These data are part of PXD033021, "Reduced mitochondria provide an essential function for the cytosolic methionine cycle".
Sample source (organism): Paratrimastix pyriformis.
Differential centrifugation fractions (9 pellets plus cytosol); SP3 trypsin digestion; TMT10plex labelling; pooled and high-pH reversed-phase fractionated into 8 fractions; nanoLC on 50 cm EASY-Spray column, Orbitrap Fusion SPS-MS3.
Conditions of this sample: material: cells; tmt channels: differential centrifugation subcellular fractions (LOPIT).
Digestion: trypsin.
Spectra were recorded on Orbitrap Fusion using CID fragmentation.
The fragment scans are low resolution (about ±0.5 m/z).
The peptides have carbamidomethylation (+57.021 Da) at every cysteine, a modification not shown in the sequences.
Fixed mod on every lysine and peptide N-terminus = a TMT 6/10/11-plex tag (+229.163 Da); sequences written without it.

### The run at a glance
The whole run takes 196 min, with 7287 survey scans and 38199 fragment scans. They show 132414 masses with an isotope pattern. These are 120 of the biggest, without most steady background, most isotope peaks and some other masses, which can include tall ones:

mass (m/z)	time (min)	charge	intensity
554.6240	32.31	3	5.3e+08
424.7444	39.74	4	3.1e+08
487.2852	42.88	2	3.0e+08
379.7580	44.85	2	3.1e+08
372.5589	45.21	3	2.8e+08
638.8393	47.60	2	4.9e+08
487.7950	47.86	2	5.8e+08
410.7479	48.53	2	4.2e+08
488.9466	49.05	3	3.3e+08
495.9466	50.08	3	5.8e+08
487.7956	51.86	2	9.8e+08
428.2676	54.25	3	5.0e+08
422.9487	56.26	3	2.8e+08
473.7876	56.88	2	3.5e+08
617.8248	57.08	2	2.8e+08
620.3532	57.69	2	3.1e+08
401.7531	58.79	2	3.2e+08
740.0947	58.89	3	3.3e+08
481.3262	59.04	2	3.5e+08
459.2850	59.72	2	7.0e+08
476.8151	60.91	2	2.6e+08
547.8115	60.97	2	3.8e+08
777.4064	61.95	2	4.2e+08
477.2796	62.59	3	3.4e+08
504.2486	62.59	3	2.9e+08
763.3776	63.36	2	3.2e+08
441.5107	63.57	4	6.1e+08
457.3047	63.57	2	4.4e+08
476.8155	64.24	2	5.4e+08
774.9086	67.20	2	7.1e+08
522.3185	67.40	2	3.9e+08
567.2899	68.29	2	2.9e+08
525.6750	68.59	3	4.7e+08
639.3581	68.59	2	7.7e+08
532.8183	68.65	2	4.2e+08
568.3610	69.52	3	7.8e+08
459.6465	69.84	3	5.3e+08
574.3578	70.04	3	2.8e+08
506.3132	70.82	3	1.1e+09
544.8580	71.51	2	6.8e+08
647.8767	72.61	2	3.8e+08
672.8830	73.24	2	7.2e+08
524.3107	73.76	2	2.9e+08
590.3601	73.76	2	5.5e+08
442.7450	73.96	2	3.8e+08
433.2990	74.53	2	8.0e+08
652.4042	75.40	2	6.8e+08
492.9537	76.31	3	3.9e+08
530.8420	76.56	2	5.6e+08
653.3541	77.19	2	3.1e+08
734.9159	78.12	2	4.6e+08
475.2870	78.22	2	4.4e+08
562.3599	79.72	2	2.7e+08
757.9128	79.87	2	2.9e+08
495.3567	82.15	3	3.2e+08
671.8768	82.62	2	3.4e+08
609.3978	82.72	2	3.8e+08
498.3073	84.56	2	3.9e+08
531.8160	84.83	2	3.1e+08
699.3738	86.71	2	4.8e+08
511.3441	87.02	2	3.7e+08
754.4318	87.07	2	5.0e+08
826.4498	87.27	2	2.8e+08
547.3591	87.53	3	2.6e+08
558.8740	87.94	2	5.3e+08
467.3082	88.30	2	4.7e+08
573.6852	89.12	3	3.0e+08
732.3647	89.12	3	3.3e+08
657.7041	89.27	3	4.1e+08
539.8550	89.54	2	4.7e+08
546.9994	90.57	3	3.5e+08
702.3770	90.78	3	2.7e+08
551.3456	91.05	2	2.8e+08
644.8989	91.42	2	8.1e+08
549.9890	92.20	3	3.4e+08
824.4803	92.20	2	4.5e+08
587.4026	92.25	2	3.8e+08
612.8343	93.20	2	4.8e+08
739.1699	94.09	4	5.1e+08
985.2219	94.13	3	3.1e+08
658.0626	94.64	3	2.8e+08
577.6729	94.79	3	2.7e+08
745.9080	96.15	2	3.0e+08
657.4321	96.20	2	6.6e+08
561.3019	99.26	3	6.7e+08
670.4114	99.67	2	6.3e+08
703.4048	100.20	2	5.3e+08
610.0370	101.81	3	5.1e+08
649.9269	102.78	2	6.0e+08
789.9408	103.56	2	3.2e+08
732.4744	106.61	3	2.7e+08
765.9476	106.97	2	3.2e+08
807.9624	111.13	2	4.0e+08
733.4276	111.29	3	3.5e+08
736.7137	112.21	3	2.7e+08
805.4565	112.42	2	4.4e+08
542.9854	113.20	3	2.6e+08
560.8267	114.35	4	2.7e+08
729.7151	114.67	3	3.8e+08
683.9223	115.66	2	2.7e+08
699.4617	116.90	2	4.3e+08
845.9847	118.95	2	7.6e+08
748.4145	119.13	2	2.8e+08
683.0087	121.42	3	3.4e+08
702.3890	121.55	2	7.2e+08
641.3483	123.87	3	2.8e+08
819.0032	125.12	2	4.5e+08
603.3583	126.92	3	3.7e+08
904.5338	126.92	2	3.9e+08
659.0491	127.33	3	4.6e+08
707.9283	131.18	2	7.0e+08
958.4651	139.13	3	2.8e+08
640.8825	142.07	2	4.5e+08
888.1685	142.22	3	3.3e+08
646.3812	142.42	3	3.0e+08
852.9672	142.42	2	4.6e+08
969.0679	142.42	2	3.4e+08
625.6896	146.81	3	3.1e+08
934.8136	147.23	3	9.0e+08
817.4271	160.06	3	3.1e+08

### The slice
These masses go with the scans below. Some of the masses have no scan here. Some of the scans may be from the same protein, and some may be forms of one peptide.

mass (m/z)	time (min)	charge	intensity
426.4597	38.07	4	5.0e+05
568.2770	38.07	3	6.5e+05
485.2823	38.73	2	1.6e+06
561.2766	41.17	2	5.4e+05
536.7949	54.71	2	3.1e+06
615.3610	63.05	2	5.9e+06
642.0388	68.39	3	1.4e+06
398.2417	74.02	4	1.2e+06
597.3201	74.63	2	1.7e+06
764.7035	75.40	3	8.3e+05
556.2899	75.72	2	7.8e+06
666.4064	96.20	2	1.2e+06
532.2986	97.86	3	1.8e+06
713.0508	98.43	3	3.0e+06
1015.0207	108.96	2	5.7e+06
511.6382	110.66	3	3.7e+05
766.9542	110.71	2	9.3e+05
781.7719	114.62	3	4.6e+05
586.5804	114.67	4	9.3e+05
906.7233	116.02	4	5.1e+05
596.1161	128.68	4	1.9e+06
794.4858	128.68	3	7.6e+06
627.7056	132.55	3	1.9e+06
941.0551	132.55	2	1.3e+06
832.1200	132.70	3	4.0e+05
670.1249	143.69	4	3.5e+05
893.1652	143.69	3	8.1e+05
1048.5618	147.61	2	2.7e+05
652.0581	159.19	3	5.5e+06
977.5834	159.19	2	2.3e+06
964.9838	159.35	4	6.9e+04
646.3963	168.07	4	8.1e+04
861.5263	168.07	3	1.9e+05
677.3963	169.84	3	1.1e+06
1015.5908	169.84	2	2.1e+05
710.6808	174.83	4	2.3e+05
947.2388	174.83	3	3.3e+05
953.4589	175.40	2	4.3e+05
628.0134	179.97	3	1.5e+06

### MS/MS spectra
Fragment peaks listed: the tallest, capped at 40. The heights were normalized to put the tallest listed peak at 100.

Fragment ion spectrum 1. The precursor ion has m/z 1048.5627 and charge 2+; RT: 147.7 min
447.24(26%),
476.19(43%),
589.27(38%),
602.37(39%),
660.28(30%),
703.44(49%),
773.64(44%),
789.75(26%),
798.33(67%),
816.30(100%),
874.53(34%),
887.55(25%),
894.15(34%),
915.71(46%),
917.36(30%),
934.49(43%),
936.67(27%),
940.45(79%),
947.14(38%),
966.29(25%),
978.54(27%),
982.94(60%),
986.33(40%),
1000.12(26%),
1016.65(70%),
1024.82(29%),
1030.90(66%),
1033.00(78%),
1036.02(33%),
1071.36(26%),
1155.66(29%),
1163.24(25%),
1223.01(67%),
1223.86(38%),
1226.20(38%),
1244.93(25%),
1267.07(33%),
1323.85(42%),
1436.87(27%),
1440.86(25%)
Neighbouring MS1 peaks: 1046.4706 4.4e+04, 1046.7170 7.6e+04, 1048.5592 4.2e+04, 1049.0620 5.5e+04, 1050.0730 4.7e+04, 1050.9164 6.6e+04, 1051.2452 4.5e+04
Top hit: MDIALTPDFTWAEK (more likely than not, 65%)
From: DExH-box ATP-dependent RNA helicase DExH14 (PAPYR_865, A0ABQ8UVX9), if the peptide is right
Peak identities:
  1323.85 y9
  1436.87 y10
  476.19 b2
  589.27 b3
  660.28 b4
  773.64 b5
  874.53 b6

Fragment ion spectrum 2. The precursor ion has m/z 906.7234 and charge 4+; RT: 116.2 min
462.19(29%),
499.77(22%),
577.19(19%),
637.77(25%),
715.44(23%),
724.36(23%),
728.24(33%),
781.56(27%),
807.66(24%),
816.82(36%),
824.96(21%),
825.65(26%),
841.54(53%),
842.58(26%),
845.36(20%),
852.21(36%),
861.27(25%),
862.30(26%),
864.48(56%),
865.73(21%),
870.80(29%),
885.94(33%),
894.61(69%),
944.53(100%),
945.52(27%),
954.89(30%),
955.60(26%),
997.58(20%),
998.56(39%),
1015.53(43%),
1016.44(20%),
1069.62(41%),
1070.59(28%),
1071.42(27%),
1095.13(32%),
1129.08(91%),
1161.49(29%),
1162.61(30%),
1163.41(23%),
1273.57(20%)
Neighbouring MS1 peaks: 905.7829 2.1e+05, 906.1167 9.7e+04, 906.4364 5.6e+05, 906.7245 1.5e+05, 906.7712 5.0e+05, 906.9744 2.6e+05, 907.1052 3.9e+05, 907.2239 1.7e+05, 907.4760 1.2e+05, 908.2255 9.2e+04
Top hit: AALVSGAAGAPQVDVEAGNSVEATTLAPSAPSSATAR (about even, 60%)
From: Transmembrane 9 superfamily member (PAPYR_9107, A0ABQ8U9B9), if the peptide is right
Peak identities:
  944.53 y10
  1015.53 y11
  728.24 b6
  954.89 b19++
  997.58 y11-H2O
  781.56 b7-H2O
  945.52 y10 M+1
  1016.44 y11 M+1

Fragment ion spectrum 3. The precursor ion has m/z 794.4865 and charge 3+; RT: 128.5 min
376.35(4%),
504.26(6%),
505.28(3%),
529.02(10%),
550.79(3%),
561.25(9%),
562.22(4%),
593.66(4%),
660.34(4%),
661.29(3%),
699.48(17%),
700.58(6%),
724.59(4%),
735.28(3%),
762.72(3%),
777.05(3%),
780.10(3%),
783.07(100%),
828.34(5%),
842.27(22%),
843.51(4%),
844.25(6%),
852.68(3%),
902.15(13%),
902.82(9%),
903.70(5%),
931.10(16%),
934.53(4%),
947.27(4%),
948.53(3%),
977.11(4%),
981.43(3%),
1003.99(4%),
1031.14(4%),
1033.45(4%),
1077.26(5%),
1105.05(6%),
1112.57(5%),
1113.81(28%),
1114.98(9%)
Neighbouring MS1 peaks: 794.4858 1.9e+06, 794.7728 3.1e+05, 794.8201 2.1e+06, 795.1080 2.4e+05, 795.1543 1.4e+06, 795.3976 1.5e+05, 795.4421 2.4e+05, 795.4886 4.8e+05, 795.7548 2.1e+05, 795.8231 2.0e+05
Top hit: SLGTFAQYVEKPLLK (almost certain, 99%)
From: Serine/threonine-protein phosphatase 2A 65 kDa regulatory subunit A beta (PAPYR_3835, A0ABQ8ULQ0)
Peak identities:
  376.35 y1
  699.48 y4
  529.02 y5++
  724.59 y8++
  735.28 b5
  934.53 b7
  842.27 b11++
  947.27 b13++
  700.58 y4 M+1

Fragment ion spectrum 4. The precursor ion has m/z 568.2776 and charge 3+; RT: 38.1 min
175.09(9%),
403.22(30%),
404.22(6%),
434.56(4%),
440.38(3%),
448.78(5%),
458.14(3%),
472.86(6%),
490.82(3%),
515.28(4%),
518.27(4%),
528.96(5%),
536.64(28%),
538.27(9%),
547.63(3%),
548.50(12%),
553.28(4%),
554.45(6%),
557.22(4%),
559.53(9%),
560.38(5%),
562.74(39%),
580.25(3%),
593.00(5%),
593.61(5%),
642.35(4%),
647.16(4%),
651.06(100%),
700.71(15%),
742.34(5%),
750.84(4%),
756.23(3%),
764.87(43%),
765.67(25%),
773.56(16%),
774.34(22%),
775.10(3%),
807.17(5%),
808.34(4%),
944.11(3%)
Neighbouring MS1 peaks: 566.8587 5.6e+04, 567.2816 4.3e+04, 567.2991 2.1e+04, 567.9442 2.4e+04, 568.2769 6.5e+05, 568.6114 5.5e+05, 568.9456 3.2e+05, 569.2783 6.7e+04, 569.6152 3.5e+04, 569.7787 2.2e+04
Top hit: ERPFHCEDVER (almost certain, 99%)
From: Sister chromatid cohesion protein (PAPYR_11851, A0ABQ8U2Y3)
Peak identities:
  175.09 y1
  403.22 y3
  518.27 y4
  647.16 y5
  807.17 y6
  472.86 y7++
  515.28 b2
  528.96 b6++
  651.06 b8++
  700.71 b9++
  764.87 b10++
  742.34 b4-NH3

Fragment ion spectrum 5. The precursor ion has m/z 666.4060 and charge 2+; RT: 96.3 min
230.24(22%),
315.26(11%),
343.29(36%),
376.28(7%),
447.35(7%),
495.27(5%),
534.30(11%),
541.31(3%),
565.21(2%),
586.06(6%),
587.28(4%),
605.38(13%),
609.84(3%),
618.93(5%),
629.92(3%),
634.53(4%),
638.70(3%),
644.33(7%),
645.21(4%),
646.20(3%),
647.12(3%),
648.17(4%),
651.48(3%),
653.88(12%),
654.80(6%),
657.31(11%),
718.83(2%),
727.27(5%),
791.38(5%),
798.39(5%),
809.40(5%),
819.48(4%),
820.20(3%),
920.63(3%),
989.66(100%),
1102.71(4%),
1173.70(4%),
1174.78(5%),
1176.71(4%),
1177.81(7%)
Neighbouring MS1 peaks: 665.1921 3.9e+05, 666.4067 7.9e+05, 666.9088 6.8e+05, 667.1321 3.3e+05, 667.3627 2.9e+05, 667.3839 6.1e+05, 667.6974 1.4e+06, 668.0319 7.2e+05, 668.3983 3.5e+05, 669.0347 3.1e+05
Top hit: LPTWASAK (almost certain, 99%)
From: Serine/threonine-protein kinase Chk2 (PAPYR_4297, A0ABQ8UQF8)
Peak identities:
  376.28 y1
  447.35 y2
  534.30 y3
  605.38 y4
  791.38 y5
  989.66 y7
  495.27 y7++
  343.29 b1
  541.31 b3
  798.39 b5
  315.26 a1
  657.31 parent-H2O++

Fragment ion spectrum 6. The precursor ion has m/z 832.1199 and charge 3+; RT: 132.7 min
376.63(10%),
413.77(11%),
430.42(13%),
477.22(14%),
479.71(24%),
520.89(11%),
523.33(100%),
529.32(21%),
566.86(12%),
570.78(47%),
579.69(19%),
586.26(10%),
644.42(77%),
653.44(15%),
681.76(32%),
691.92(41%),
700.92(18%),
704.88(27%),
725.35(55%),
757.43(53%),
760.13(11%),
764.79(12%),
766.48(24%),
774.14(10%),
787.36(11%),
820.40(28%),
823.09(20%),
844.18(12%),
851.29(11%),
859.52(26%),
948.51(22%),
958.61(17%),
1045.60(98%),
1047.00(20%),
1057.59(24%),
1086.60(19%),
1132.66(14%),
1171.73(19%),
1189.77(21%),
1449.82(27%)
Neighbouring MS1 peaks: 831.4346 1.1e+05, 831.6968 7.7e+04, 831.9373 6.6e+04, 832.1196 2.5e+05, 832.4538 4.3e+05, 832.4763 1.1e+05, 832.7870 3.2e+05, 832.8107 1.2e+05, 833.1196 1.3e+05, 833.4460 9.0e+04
Top hit: QCELVVVTFGSPPAFEQK (almost certain, 99%)
From: Fungal lipase-type domain-containing protein (PAPYR_8966, A0ABQ8UEZ0)
Peak identities:
  948.51 y6
  1045.60 y7
  523.33 y7++
  1132.66 y8
  566.86 y8++
  1189.77 y9
  859.52 b5
  430.42 b5++
  958.61 b6
  1057.59 b7
  529.32 b7++
  653.44 b9++
  681.76 b10++
  1449.82 b11
  725.35 b11++
  774.14 b12++
  760.13 y12-H2O++
  644.42 b9-H2O++

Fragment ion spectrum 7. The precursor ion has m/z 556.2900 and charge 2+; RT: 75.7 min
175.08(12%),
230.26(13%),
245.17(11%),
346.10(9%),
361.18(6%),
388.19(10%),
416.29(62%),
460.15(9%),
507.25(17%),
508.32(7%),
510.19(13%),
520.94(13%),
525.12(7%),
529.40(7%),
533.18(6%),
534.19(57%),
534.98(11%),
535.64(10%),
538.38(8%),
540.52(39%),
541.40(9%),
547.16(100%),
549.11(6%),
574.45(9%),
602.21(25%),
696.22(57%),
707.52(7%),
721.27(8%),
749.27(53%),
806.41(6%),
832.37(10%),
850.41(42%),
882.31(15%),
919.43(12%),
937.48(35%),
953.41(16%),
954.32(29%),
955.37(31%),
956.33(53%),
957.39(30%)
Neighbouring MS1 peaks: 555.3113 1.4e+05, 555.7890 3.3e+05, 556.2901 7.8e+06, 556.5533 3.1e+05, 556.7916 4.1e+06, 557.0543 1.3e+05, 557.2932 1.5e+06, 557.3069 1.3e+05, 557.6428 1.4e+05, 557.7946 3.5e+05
Top hit: GEWFTSR (almost certain, 99%)
From: Serine/threonine-protein phosphatase 2A 65 kDa regulatory subunit A beta (PAPYR_3835, A0ABQ8ULQ0)
Peak identities:
  175.08 y1
  510.19 y4
  696.22 y5
  416.29 b2
  602.21 b3
  749.27 b4
  850.41 b5
  937.48 b6
  245.17 y2-NH3
  346.10 y3-NH3
  832.37 b5-H2O
  919.43 b6-H2O
  388.19 a2
  574.45 a3
  721.27 a4
  547.16 parent-H2O++

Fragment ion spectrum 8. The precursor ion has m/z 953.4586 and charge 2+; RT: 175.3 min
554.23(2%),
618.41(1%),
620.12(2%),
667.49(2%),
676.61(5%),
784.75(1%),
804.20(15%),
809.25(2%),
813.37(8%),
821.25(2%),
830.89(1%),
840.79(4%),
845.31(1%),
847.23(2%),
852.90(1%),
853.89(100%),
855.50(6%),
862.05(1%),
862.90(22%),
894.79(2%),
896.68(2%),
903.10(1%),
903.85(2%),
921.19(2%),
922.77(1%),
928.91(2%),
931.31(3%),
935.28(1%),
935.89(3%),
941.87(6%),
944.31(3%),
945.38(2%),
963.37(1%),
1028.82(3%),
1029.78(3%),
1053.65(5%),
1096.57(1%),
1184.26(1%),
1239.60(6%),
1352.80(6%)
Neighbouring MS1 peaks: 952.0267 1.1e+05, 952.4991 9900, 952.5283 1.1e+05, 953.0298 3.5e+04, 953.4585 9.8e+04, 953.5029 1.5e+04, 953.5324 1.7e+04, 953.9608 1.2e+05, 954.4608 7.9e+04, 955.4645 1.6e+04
Top hit: LGNFCMTWLGDTVY (more likely than not, 80%)
From: Serine/threonine-protein phosphatase 2A 65 kDa regulatory subunit A beta (PAPYR_3835, A0ABQ8ULQ0), if the peptide is right
Peak identities:
  853.89 y7
  1053.65 b7
  1239.60 b8
  1352.80 b9

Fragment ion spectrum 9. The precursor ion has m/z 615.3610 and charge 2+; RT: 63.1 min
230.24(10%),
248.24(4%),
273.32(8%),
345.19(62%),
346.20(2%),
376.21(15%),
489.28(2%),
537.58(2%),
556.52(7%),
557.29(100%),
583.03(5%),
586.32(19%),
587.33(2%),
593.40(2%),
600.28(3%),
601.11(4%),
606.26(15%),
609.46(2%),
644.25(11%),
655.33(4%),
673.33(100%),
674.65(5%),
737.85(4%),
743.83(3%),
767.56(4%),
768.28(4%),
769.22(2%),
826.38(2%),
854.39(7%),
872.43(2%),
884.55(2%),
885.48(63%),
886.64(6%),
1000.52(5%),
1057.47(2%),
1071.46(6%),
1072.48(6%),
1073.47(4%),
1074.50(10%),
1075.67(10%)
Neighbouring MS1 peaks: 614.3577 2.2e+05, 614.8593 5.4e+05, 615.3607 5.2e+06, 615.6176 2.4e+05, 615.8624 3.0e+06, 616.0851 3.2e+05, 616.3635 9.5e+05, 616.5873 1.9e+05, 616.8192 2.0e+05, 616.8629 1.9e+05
Top hit: DPDSPIK (almost certain, 99%)
From: Serine/threonine-protein kinase Chk2 (PAPYR_4297, A0ABQ8UQF8)
Peak identities:
  376.21 y1
  489.28 y2
  586.32 y3
  673.33 y4
  885.48 y6
  345.19 b1
  557.29 b3
  644.25 b4
  854.39 b6
  655.33 y4-H2O
  826.38 a6
  606.26 parent-H2O++
  587.33 y3 M+1
  886.64 y6 M+1

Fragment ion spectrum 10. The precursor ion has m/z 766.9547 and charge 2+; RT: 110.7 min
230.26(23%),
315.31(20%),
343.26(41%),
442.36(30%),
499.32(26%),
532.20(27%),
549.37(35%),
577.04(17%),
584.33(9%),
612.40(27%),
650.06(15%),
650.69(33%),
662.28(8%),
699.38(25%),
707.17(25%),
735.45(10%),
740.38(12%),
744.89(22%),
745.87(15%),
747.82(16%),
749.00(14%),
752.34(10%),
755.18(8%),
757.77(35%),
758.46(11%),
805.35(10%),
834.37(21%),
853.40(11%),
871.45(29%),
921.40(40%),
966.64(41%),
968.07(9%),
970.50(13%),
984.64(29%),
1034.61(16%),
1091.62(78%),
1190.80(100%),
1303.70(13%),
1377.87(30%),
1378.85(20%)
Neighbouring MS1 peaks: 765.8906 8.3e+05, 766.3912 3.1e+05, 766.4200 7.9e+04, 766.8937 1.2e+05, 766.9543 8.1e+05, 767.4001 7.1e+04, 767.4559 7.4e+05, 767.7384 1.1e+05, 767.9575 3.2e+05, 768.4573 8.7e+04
Top hit: IVGLSATLPNYR (almost certain, 99%)
From: DExH-box ATP-dependent RNA helicase DExH14 (PAPYR_865, A0ABQ8UVX9)
Peak identities:
  549.37 y4
  662.28 y5
  834.37 y7
  921.40 y8
  1034.61 y9
  1091.62 y10
  1190.80 y11
  343.26 b1
  442.36 b2
  499.32 b3
  612.40 b4
  699.38 b5
  871.45 b7
  984.64 b8
  532.20 y4-NH3
  966.64 b8-H2O
  315.31 a1
  757.77 parent-H2O++

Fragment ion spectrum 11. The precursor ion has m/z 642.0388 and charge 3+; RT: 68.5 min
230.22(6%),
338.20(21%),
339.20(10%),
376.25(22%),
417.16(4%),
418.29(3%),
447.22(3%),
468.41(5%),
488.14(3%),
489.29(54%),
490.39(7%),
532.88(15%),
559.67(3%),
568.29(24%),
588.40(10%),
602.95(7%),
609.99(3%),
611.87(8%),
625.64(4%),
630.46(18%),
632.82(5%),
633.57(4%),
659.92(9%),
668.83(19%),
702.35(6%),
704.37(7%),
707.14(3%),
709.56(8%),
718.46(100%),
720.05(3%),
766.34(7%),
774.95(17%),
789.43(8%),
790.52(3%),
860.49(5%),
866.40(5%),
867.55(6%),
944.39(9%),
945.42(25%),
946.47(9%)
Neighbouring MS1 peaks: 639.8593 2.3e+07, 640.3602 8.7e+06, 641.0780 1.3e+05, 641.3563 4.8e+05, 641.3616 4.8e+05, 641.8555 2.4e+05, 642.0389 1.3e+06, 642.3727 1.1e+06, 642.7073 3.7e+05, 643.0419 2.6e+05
Top hit: VHALGNNEASNVIK (almost certain, 99%)
From: Sister chromatid cohesion protein (PAPYR_11851, A0ABQ8U2Y3)
Peak identities:
  376.25 y1
  489.29 y2
  588.40 y3
  702.35 y4
  789.43 y5
  860.49 y6
  468.41 b7++
  568.29 b9++
  611.87 b10++
  668.83 b11++
  718.46 b12++
  774.95 b13++
  659.92 b11-H2O++
  709.56 b12-H2O++
  532.88 b8++ or y13+++
  490.39 y2 M+1
  790.52 y5 M+1

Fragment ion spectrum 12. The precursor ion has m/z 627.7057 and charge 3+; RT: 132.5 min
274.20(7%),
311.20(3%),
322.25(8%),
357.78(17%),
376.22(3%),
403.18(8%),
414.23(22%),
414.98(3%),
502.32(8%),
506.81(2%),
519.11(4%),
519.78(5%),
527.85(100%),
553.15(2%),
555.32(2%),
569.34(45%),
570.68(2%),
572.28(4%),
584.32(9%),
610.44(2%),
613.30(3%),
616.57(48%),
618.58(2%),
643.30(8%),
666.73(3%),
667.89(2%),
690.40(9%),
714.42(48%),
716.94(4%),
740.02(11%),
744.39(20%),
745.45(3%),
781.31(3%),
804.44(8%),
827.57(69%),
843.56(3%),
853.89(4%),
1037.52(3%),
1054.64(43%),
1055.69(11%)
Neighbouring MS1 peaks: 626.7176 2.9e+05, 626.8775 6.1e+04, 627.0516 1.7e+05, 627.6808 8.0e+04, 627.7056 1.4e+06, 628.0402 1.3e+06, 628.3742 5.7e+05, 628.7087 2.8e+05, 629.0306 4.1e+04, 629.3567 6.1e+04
Top hit: TQLAALPNVLEVEVR (almost certain, 99%)
From: Serine/threonine-protein phosphatase (PAPYR_9186, A0ABQ8UD17)
Peak identities:
  274.20 y2
  403.18 y3
  502.32 y4
  744.39 y6
  843.56 y7
  1054.64 y9
  527.85 y9++
  584.32 y10++
  572.28 b3
  643.30 b4
  714.42 b5
  357.78 b5++
  827.57 b6
  569.34 b9++
  690.40 b11++
  740.02 b12++
  804.44 b13++
  853.89 b14++
  613.30 y5-H2O
  1037.52 y9-NH3
  555.32 b3-NH3
  414.23 b6++ or y7-NH3++
  745.45 y6 M+1
  1055.69 y9 M+1

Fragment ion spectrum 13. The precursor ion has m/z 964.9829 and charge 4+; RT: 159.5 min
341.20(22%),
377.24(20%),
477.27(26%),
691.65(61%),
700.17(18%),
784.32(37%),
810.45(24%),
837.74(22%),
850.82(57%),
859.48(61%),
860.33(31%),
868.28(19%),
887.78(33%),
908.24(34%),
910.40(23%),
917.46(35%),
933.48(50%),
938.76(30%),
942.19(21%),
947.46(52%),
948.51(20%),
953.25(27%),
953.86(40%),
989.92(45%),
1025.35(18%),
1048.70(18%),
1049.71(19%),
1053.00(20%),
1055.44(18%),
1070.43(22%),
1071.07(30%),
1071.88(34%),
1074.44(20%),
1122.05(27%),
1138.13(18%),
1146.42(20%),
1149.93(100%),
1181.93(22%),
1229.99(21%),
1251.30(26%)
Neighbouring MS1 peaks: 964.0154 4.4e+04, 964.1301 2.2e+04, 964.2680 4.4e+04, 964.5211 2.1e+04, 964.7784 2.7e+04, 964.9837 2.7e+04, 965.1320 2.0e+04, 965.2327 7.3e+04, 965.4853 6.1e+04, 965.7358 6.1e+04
Top hit: M[Oxidation]VGEGSFMTTLCGTPEYIAPEIITSAASGYTK (about even, 45%); MVGEGSFM[Oxidation]TTLCGTPEYIAPEIITSAASGYTK (less likely, 10%)
Positional isomers that this scan does not fully resolve.
From: Serine/threonine-protein kinase Chk2 (PAPYR_4297, A0ABQ8UQF8), if the peptide is right
Peak identities, assuming the first:
  477.27 y2
  784.32 y5
  1071.07 y18++
  1149.93 y20++
  1229.99 y21++
  377.24 b1
  953.25 b7
  859.48 b14++
  1146.42 b19++

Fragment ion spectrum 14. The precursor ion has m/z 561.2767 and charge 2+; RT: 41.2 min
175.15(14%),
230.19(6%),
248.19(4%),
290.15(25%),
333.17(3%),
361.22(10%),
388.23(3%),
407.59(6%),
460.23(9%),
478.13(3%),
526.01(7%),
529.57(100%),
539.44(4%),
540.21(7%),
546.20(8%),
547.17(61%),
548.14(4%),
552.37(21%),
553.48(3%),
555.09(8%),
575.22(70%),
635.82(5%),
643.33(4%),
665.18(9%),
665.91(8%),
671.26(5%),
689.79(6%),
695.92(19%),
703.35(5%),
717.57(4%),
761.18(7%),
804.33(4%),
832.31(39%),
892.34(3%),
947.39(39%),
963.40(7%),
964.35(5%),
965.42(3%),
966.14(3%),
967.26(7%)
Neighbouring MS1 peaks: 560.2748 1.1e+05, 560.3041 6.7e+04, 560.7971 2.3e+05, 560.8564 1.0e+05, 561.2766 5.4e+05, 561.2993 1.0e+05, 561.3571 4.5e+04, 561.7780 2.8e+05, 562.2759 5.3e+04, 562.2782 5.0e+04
Top hit: MVDQEDR (almost certain, 99%)
From: Transmembrane 9 superfamily member (PAPYR_9107, A0ABQ8U9B9)
Peak identities:
  175.15 y1
  290.15 y2
  547.17 y4
  361.22 b1
  460.23 b2
  575.22 b3
  703.35 b4
  832.31 b5
  947.39 b6
  333.17 a1
  804.33 a5
  552.37 parent-H2O++
  548.14 y4 M+1

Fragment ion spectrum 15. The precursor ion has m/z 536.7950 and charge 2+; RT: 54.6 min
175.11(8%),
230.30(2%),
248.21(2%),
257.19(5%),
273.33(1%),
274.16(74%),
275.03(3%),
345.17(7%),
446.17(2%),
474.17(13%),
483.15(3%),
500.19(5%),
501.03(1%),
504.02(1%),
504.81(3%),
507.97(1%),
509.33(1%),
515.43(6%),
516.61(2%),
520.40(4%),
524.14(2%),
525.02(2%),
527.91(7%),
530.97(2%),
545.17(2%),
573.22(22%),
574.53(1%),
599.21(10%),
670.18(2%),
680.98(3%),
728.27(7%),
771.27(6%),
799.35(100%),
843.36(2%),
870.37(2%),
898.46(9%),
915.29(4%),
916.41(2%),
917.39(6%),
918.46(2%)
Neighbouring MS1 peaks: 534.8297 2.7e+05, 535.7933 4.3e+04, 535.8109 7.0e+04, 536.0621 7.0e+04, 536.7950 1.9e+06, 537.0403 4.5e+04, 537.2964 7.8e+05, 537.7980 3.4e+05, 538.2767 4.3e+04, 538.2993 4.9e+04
Top hit: DEVPEVR (highly likely, 90%)
From: Serine/threonine-protein phosphatase 2A 65 kDa regulatory subunit A beta (PAPYR_3835, A0ABQ8ULQ0)
Peak identities:
  175.11 y1
  274.16 y2
  500.19 y4
  599.21 y5
  728.27 y6
  345.17 b1
  474.17 b2
  573.22 b3
  799.35 b5
  898.46 b6
  257.19 y2-NH3
  483.15 y4-NH3
  446.17 a2
  771.27 a5
  527.91 parent-H2O++
  501.03 y4 M+1

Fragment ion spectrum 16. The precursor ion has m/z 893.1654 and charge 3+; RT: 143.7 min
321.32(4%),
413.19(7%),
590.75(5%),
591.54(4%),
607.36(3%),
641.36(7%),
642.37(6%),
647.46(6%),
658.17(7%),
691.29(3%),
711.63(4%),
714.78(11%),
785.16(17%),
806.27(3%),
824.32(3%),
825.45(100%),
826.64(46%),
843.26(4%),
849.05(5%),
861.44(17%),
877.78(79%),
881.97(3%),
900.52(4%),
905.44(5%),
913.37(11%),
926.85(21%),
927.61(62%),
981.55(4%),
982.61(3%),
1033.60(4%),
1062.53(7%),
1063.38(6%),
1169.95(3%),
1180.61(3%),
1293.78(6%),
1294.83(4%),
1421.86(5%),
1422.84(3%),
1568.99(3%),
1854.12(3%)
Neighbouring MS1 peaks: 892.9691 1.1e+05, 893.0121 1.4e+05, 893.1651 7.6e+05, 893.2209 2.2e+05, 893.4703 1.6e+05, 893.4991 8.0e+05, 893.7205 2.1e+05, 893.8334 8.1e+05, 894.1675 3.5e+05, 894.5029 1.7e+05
Top hit: GQYLDVQFLQFQGVPSPPAK (almost certain, 99%)
From: Serine/threonine-protein phosphatase (PAPYR_9186, A0ABQ8UD17)
Peak identities:
  641.36 y4
  321.32 y4++
  825.45 y6
  413.19 y6++
  981.55 y8
  691.29 b4
  806.27 b5
  905.44 b6
  1033.60 b7
  1180.61 b8
  590.75 b8++
  1293.78 b9
  647.46 b9++
  1421.86 b10
  711.63 b10++
  1568.99 b11
  785.16 b11++
  849.05 b12++
  877.78 b13++
  926.85 b14++
  826.64 y6 M+1
  982.61 y8 M+1
  1294.83 b9 M+1
  1422.84 b10 M+1

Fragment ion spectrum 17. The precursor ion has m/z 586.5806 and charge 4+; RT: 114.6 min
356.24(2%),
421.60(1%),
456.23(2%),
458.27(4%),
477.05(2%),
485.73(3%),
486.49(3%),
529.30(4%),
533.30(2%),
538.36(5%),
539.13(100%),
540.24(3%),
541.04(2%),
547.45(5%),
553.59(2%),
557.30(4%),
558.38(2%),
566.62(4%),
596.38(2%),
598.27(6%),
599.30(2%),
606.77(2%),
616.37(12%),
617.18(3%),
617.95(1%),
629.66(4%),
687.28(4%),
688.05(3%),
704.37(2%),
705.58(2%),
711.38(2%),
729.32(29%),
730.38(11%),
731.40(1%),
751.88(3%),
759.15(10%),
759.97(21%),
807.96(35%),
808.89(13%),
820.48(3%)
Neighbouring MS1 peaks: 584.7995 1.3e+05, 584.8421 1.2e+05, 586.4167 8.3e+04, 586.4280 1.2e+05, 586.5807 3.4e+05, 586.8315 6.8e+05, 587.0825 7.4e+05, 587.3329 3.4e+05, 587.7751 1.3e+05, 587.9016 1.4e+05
Top hit: IGESLPPAHLEEHFVGLLR (almost certain, 99%)
From: Serine/threonine-protein phosphatase 2A 65 kDa regulatory subunit A beta (PAPYR_3835, A0ABQ8ULQ0)
Peak identities:
  458.27 y4
  557.30 y5
  704.37 y6
  485.73 y8++
  759.15 y13++
  807.96 y14++
  539.13 y14+++
  529.30 b3
  616.37 b4
  729.32 b5
  751.88 b12++
  820.48 b13++
  558.38 y5 M+1
  617.18 b4 M+1
  730.38 b5 M+1

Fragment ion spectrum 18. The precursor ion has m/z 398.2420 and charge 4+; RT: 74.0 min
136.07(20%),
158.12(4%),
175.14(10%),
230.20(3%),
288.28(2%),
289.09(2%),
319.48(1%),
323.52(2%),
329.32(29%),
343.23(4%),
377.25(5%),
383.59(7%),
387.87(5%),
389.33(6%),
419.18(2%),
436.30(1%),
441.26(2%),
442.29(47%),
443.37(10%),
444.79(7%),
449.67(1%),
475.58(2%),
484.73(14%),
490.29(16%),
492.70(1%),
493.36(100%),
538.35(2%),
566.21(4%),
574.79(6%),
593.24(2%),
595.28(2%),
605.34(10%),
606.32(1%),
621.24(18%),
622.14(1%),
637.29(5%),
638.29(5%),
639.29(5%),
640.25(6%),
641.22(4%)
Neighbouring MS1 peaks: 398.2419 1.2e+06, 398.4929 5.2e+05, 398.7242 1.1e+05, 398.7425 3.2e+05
Top hit: LVYPNHVHLLR (almost certain, 99%)
From: Serine/threonine-protein phosphatase (PAPYR_9186, A0ABQ8UD17)
Peak identities:
  175.14 y1
  637.29 y5
  387.87 y6++
  444.79 y7++
  493.36 y8++
  329.32 y8+++
  574.79 y9++
  343.23 b1
  442.29 b2
  605.34 b3
  158.12 y1-NH3
  484.73 y8-NH3++ or y8-H2O++
  136.07 Imm-Y
  443.37 b2 M+1
  606.32 b3 M+1

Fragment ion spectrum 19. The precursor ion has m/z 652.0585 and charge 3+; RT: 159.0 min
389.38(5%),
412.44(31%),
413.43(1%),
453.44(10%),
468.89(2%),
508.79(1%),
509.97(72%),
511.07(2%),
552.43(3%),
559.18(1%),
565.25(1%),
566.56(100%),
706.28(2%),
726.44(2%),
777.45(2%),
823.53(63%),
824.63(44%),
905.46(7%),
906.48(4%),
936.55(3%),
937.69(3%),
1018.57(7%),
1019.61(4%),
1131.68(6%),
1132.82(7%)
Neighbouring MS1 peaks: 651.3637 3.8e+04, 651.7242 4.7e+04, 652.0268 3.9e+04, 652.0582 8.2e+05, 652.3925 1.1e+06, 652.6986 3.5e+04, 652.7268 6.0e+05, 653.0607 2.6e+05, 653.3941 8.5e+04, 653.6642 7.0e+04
Top hit: VTEFAQLIPPELVIR (almost certain, 99%)
From: Serine/threonine-protein phosphatase 2A 65 kDa regulatory subunit A beta (PAPYR_3835, A0ABQ8ULQ0)
Peak identities:
  726.44 y6
  823.53 y7
  412.44 y7++
  936.55 y8
  468.89 y8++
  706.28 b4
  777.45 b5
  389.38 b5++
  905.46 b6
  453.44 b6++
  1018.57 b7
  509.97 b7++
  1131.68 b8
  566.56 b8++
  906.48 b6 M+1
  1019.61 b7 M+1

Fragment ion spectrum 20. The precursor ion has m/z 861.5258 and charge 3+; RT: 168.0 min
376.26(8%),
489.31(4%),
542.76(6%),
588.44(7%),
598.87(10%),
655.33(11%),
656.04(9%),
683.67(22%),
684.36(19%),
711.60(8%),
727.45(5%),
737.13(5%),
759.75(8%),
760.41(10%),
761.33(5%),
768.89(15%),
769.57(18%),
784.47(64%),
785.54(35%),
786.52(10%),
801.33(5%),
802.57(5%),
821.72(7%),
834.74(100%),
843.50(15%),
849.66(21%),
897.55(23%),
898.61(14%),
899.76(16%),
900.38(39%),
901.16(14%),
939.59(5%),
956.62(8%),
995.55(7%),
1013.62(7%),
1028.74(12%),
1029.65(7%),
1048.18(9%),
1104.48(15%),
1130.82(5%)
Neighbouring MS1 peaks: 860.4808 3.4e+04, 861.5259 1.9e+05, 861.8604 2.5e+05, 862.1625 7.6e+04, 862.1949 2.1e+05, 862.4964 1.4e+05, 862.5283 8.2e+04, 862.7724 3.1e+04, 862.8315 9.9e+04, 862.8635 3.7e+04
Top hit: TLAPVVGSEIIGSTMLPVVLK (highly likely, 90%)
From: Serine/threonine-protein phosphatase 2A 65 kDa regulatory subunit A beta (PAPYR_3835, A0ABQ8ULQ0)
Peak identities:
  376.26 y1
  489.31 y2
  588.44 y3
  784.47 y5
  897.55 y6
  1028.74 y7
  711.60 b5
  598.87 b10++
  655.33 b11++
  684.36 b12++
  727.45 b13++
  843.50 b15++
  900.38 b16++
  1104.48 b20++
  768.89 b14-H2O++
  834.74 b15-H2O++
  939.59 b17-H2O++
  849.66 y14-H2O++ or b7-H2O
  785.54 y5 M+1
  898.61 y6 M+1
  1029.65 y7 M+1

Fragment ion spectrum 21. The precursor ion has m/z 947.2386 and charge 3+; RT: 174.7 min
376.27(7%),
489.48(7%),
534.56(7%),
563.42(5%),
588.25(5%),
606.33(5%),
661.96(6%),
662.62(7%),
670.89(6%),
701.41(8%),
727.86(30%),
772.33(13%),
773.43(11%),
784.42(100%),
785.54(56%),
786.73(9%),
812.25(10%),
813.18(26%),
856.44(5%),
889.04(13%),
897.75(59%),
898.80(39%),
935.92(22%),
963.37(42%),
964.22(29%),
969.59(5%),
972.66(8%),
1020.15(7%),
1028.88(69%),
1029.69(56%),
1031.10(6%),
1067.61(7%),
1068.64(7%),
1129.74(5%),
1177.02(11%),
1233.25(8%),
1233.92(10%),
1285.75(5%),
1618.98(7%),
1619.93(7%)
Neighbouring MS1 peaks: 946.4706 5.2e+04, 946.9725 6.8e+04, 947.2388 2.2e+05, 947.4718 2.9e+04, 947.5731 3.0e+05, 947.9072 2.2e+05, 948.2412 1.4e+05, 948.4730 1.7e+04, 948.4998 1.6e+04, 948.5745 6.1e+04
Compared with scan 20, the neutral mass is about 257.14 Da heavier. Shared peaks include that scan's y1, y2 and y6. Moved by the same mass, divided by the ion's charge: that scan's b10++ to 727.86 (b13++ here).
Top hit: AVSTLAPVVGSEIIGSTMLPVVLK (highly likely, 90%)
From: Serine/threonine-protein phosphatase 2A 65 kDa regulatory subunit A beta (PAPYR_3835, A0ABQ8ULQ0)
Peak identities:
  376.27 y1
  489.48 y2
  897.75 y6
  1129.74 y8
  1177.02 y21++
  701.41 b5
  772.33 b6
  1067.61 b9
  534.56 b9++
  670.89 b12++
  727.86 b13++
  812.25 b15++
  661.96 b12-H2O++
  963.37 b18-H2O++
  784.42 y5 or b14++
  1028.88 b19++ or y7
  898.80 y6 M+1

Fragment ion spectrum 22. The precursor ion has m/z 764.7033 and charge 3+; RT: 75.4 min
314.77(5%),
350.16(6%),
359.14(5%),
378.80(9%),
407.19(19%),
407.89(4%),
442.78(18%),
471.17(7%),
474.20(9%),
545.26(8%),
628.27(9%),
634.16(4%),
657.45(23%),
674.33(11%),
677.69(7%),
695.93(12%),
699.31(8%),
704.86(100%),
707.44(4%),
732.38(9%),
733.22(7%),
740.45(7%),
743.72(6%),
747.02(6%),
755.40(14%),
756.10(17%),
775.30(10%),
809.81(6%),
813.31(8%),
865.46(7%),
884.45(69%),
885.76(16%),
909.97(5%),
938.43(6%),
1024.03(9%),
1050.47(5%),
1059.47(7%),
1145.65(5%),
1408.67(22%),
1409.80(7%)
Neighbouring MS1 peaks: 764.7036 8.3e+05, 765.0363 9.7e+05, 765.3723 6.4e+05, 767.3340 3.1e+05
Top hit: QQAAAGGAPEDEYTEADLAR (almost certain, 99%)
From: DExH-box ATP-dependent RNA helicase DExH14 (PAPYR_865, A0ABQ8UVX9)
Peak identities:
  359.14 y3
  474.20 y4
  545.26 y5
  674.33 y6
  775.30 y7
  938.43 y8
  1408.67 y12
  704.86 y12++
  740.45 y13++
  628.27 b4
  699.31 b5
  350.16 b5++
  378.80 b6++
  813.31 b7
  407.19 b7++
  884.45 b8
  442.78 b8++
  677.69 b12++
  809.81 b14++
  909.97 b16++
  1024.03 b18++
  1059.47 b19++
  695.93 y12-H2O++
  865.46 b15-H2O++
  1409.80 y12 M+1

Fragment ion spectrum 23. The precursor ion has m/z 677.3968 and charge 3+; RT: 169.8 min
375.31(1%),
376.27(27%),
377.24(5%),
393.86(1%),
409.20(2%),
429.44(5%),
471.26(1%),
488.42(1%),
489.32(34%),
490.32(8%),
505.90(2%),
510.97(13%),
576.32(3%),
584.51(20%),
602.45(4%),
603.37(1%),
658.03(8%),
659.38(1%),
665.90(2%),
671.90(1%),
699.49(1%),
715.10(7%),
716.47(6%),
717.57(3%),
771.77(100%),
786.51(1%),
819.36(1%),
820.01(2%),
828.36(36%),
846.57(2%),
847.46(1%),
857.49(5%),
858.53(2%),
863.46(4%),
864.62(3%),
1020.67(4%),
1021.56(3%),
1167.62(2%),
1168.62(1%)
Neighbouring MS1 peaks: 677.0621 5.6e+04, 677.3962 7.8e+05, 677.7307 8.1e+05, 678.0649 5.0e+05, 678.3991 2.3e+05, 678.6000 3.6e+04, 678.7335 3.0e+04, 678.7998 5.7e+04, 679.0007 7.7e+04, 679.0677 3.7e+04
Top hit: SSTAPIAYFFNLLK (almost certain, 99%)
From: Serine/threonine-protein kinase Chk2 (PAPYR_4297, A0ABQ8UQF8)
Peak identities:
  376.27 y1
  489.32 y2
  602.45 y3
  716.47 y4
  863.46 y5
  576.32 b4
  429.44 b7++
  1020.67 b8
  510.97 b8++
  1167.62 b9
  658.03 b10++
  715.10 b11++
  771.77 b12++
  828.36 b13++
  584.51 b9++ or y3-H2O
  377.24 y1 M+1
  490.32 y2 M+1
  603.37 y3 M+1
  717.57 y4 M+1
  864.62 y5 M+1
  1021.56 b8 M+1
  1168.62 b9 M+1

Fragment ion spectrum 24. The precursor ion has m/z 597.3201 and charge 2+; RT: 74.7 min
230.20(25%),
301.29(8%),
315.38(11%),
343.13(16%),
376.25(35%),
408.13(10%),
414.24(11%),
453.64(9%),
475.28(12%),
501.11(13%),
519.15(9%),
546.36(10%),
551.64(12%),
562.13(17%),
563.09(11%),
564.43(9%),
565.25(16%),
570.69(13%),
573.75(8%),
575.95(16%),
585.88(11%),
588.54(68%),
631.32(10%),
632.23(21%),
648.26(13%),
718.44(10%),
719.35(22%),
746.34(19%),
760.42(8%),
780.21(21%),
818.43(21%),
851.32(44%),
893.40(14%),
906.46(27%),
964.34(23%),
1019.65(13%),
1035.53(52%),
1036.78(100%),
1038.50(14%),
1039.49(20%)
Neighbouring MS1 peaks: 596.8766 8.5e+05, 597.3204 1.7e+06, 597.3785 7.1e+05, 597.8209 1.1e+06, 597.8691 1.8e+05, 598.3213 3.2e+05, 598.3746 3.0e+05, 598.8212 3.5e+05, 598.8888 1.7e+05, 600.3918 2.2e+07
Top hit: LASMNCLR (almost certain, 99%)
From: UDP-N-acetylglucosamine transferase subunit ALG13 (PAPYR_1923, A0ABQ8UWP5)
Peak identities:
  562.13 y4
  780.21 y6
  851.32 y7
  343.13 b1
  414.24 b2
  501.11 b3
  632.23 b4
  746.34 b5
  906.46 b6
  588.54 parent-H2O++

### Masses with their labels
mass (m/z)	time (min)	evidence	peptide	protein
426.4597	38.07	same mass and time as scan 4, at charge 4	ERPFHCEDVER	Sister chromatid cohesion protein (A0ABQ8U2Y3)
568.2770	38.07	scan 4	ERPFHCEDVER	Sister chromatid cohesion protein (A0ABQ8U2Y3)
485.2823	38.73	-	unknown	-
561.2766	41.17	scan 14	MVDQEDR	Transmembrane 9 superfamily member (A0ABQ8U9B9)
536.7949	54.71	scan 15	DEVPEVR	Serine/threonine-protein phosphatase 2A 65 kDa regulatory subunit A beta (A0ABQ8ULQ0)
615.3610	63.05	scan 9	DPDSPIK	Serine/threonine-protein kinase Chk2 (A0ABQ8UQF8)
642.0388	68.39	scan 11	VHALGNNEASNVIK	Sister chromatid cohesion protein (A0ABQ8U2Y3)
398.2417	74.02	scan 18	LVYPNHVHLLR	Serine/threonine-protein phosphatase (A0ABQ8UD17)
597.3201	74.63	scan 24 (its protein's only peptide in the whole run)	LASMNCLR	UDP-N-acetylglucosamine transferase subunit ALG13 (A0ABQ8UWP5) (rests on one peptide)
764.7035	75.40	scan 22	QQAAAGGAPEDEYTEADLAR	DExH-box ATP-dependent RNA helicase DExH14 (A0ABQ8UVX9)
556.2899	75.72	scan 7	GEWFTSR	Serine/threonine-protein phosphatase 2A 65 kDa regulatory subunit A beta (A0ABQ8ULQ0)
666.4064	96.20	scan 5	LPTWASAK	Serine/threonine-protein kinase Chk2 (A0ABQ8UQF8)
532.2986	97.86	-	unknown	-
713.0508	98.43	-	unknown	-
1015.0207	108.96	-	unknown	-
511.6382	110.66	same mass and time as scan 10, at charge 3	IVGLSATLPNYR	DExH-box ATP-dependent RNA helicase DExH14 (A0ABQ8UVX9)
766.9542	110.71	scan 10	IVGLSATLPNYR	DExH-box ATP-dependent RNA helicase DExH14 (A0ABQ8UVX9)
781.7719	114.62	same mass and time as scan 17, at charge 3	IGESLPPAHLEEHFVGLLR	Serine/threonine-protein phosphatase 2A 65 kDa regulatory subunit A beta (A0ABQ8ULQ0)
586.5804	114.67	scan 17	IGESLPPAHLEEHFVGLLR	Serine/threonine-protein phosphatase 2A 65 kDa regulatory subunit A beta (A0ABQ8ULQ0)
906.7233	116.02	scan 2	AALVSGAAGAPQVDVEAGNSVEATTLAPSAPSSATAR (uncertain)	Transmembrane 9 superfamily member (A0ABQ8U9B9), if the peptide is right
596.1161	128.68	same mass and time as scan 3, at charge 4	SLGTFAQYVEKPLLK	Serine/threonine-protein phosphatase 2A 65 kDa regulatory subunit A beta (A0ABQ8ULQ0)
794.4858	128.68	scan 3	SLGTFAQYVEKPLLK	Serine/threonine-protein phosphatase 2A 65 kDa regulatory subunit A beta (A0ABQ8ULQ0)
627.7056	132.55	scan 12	TQLAALPNVLEVEVR	Serine/threonine-protein phosphatase (A0ABQ8UD17)
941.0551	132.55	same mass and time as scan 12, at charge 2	TQLAALPNVLEVEVR	Serine/threonine-protein phosphatase (A0ABQ8UD17)
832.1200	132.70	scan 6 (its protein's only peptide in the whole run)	QCELVVVTFGSPPAFEQK	Fungal lipase-type domain-containing protein (A0ABQ8UEZ0) (rests on one peptide)
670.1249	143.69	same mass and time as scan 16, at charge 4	GQYLDVQFLQFQGVPSPPAK	Serine/threonine-protein phosphatase (A0ABQ8UD17)
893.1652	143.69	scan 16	GQYLDVQFLQFQGVPSPPAK	Serine/threonine-protein phosphatase (A0ABQ8UD17)
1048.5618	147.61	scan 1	MDIALTPDFTWAEK (uncertain)	DExH-box ATP-dependent RNA helicase DExH14 (A0ABQ8UVX9), if the peptide is right
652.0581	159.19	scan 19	VTEFAQLIPPELVIR	Serine/threonine-protein phosphatase 2A 65 kDa regulatory subunit A beta (A0ABQ8ULQ0)
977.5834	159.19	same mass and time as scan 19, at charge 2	VTEFAQLIPPELVIR	Serine/threonine-protein phosphatase 2A 65 kDa regulatory subunit A beta (A0ABQ8ULQ0)
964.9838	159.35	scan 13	M[Oxidation]VGEGSFMTTLCGTPEYIAPEIITSAASGYTK (only a guess)	Serine/threonine-protein kinase Chk2 (A0ABQ8UQF8), if the peptide is right
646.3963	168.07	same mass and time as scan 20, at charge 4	TLAPVVGSEIIGSTMLPVVLK	Serine/threonine-protein phosphatase 2A 65 kDa regulatory subunit A beta (A0ABQ8ULQ0)
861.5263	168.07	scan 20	TLAPVVGSEIIGSTMLPVVLK	Serine/threonine-protein phosphatase 2A 65 kDa regulatory subunit A beta (A0ABQ8ULQ0)
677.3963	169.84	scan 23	SSTAPIAYFFNLLK	Serine/threonine-protein kinase Chk2 (A0ABQ8UQF8)
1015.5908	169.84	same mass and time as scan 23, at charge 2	SSTAPIAYFFNLLK	Serine/threonine-protein kinase Chk2 (A0ABQ8UQF8)
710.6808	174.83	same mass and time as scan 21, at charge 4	AVSTLAPVVGSEIIGSTMLPVVLK	Serine/threonine-protein phosphatase 2A 65 kDa regulatory subunit A beta (A0ABQ8ULQ0)
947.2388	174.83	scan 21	AVSTLAPVVGSEIIGSTMLPVVLK	Serine/threonine-protein phosphatase 2A 65 kDa regulatory subunit A beta (A0ABQ8ULQ0)
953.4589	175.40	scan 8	LGNFCMTWLGDTVY (uncertain)	Serine/threonine-protein phosphatase 2A 65 kDa regulatory subunit A beta (A0ABQ8ULQ0), if the peptide is right
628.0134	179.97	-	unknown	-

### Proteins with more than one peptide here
- Scans 3, 7, 15, 17, 19, 20 and 21: 7 peptides of Serine/threonine-protein phosphatase 2A 65 kDa regulatory subunit A beta (PAPYR_3835, A0ABQ8ULQ0). These scans cover residues 122-140, 145-151, 195-209, 316-330, 381-387 and 510-533 of its 594 residues. Scan 8 may belong here too.
- Scans 4 and 11: 2 peptides of Sister chromatid cohesion protein (PAPYR_11851, A0ABQ8U2Y3). These scans cover residues 2456-2466 and 2480-2493 of its 2592 residues.
- Scans 5, 9 and 23: 3 peptides of Serine/threonine-protein kinase Chk2 (PAPYR_4297, A0ABQ8UQF8). These scans cover residues 131-144, 296-302 and 668-675 of its 821 residues. Scan 13 may belong here too.
- Scans 10 and 22: 2 peptides of DExH-box ATP-dependent RNA helicase DExH14 (PAPYR_865, A0ABQ8UVX9). These scans cover residues 386-405 and 657-668 of its 2067 residues. Scan 1 may belong here too.
- Scans 12, 16 and 18: 3 peptides of Serine/threonine-protein phosphatase (PAPYR_9186, A0ABQ8UD17). These scans cover residues 120-134, 193-203 and 370-389 of its 400 residues.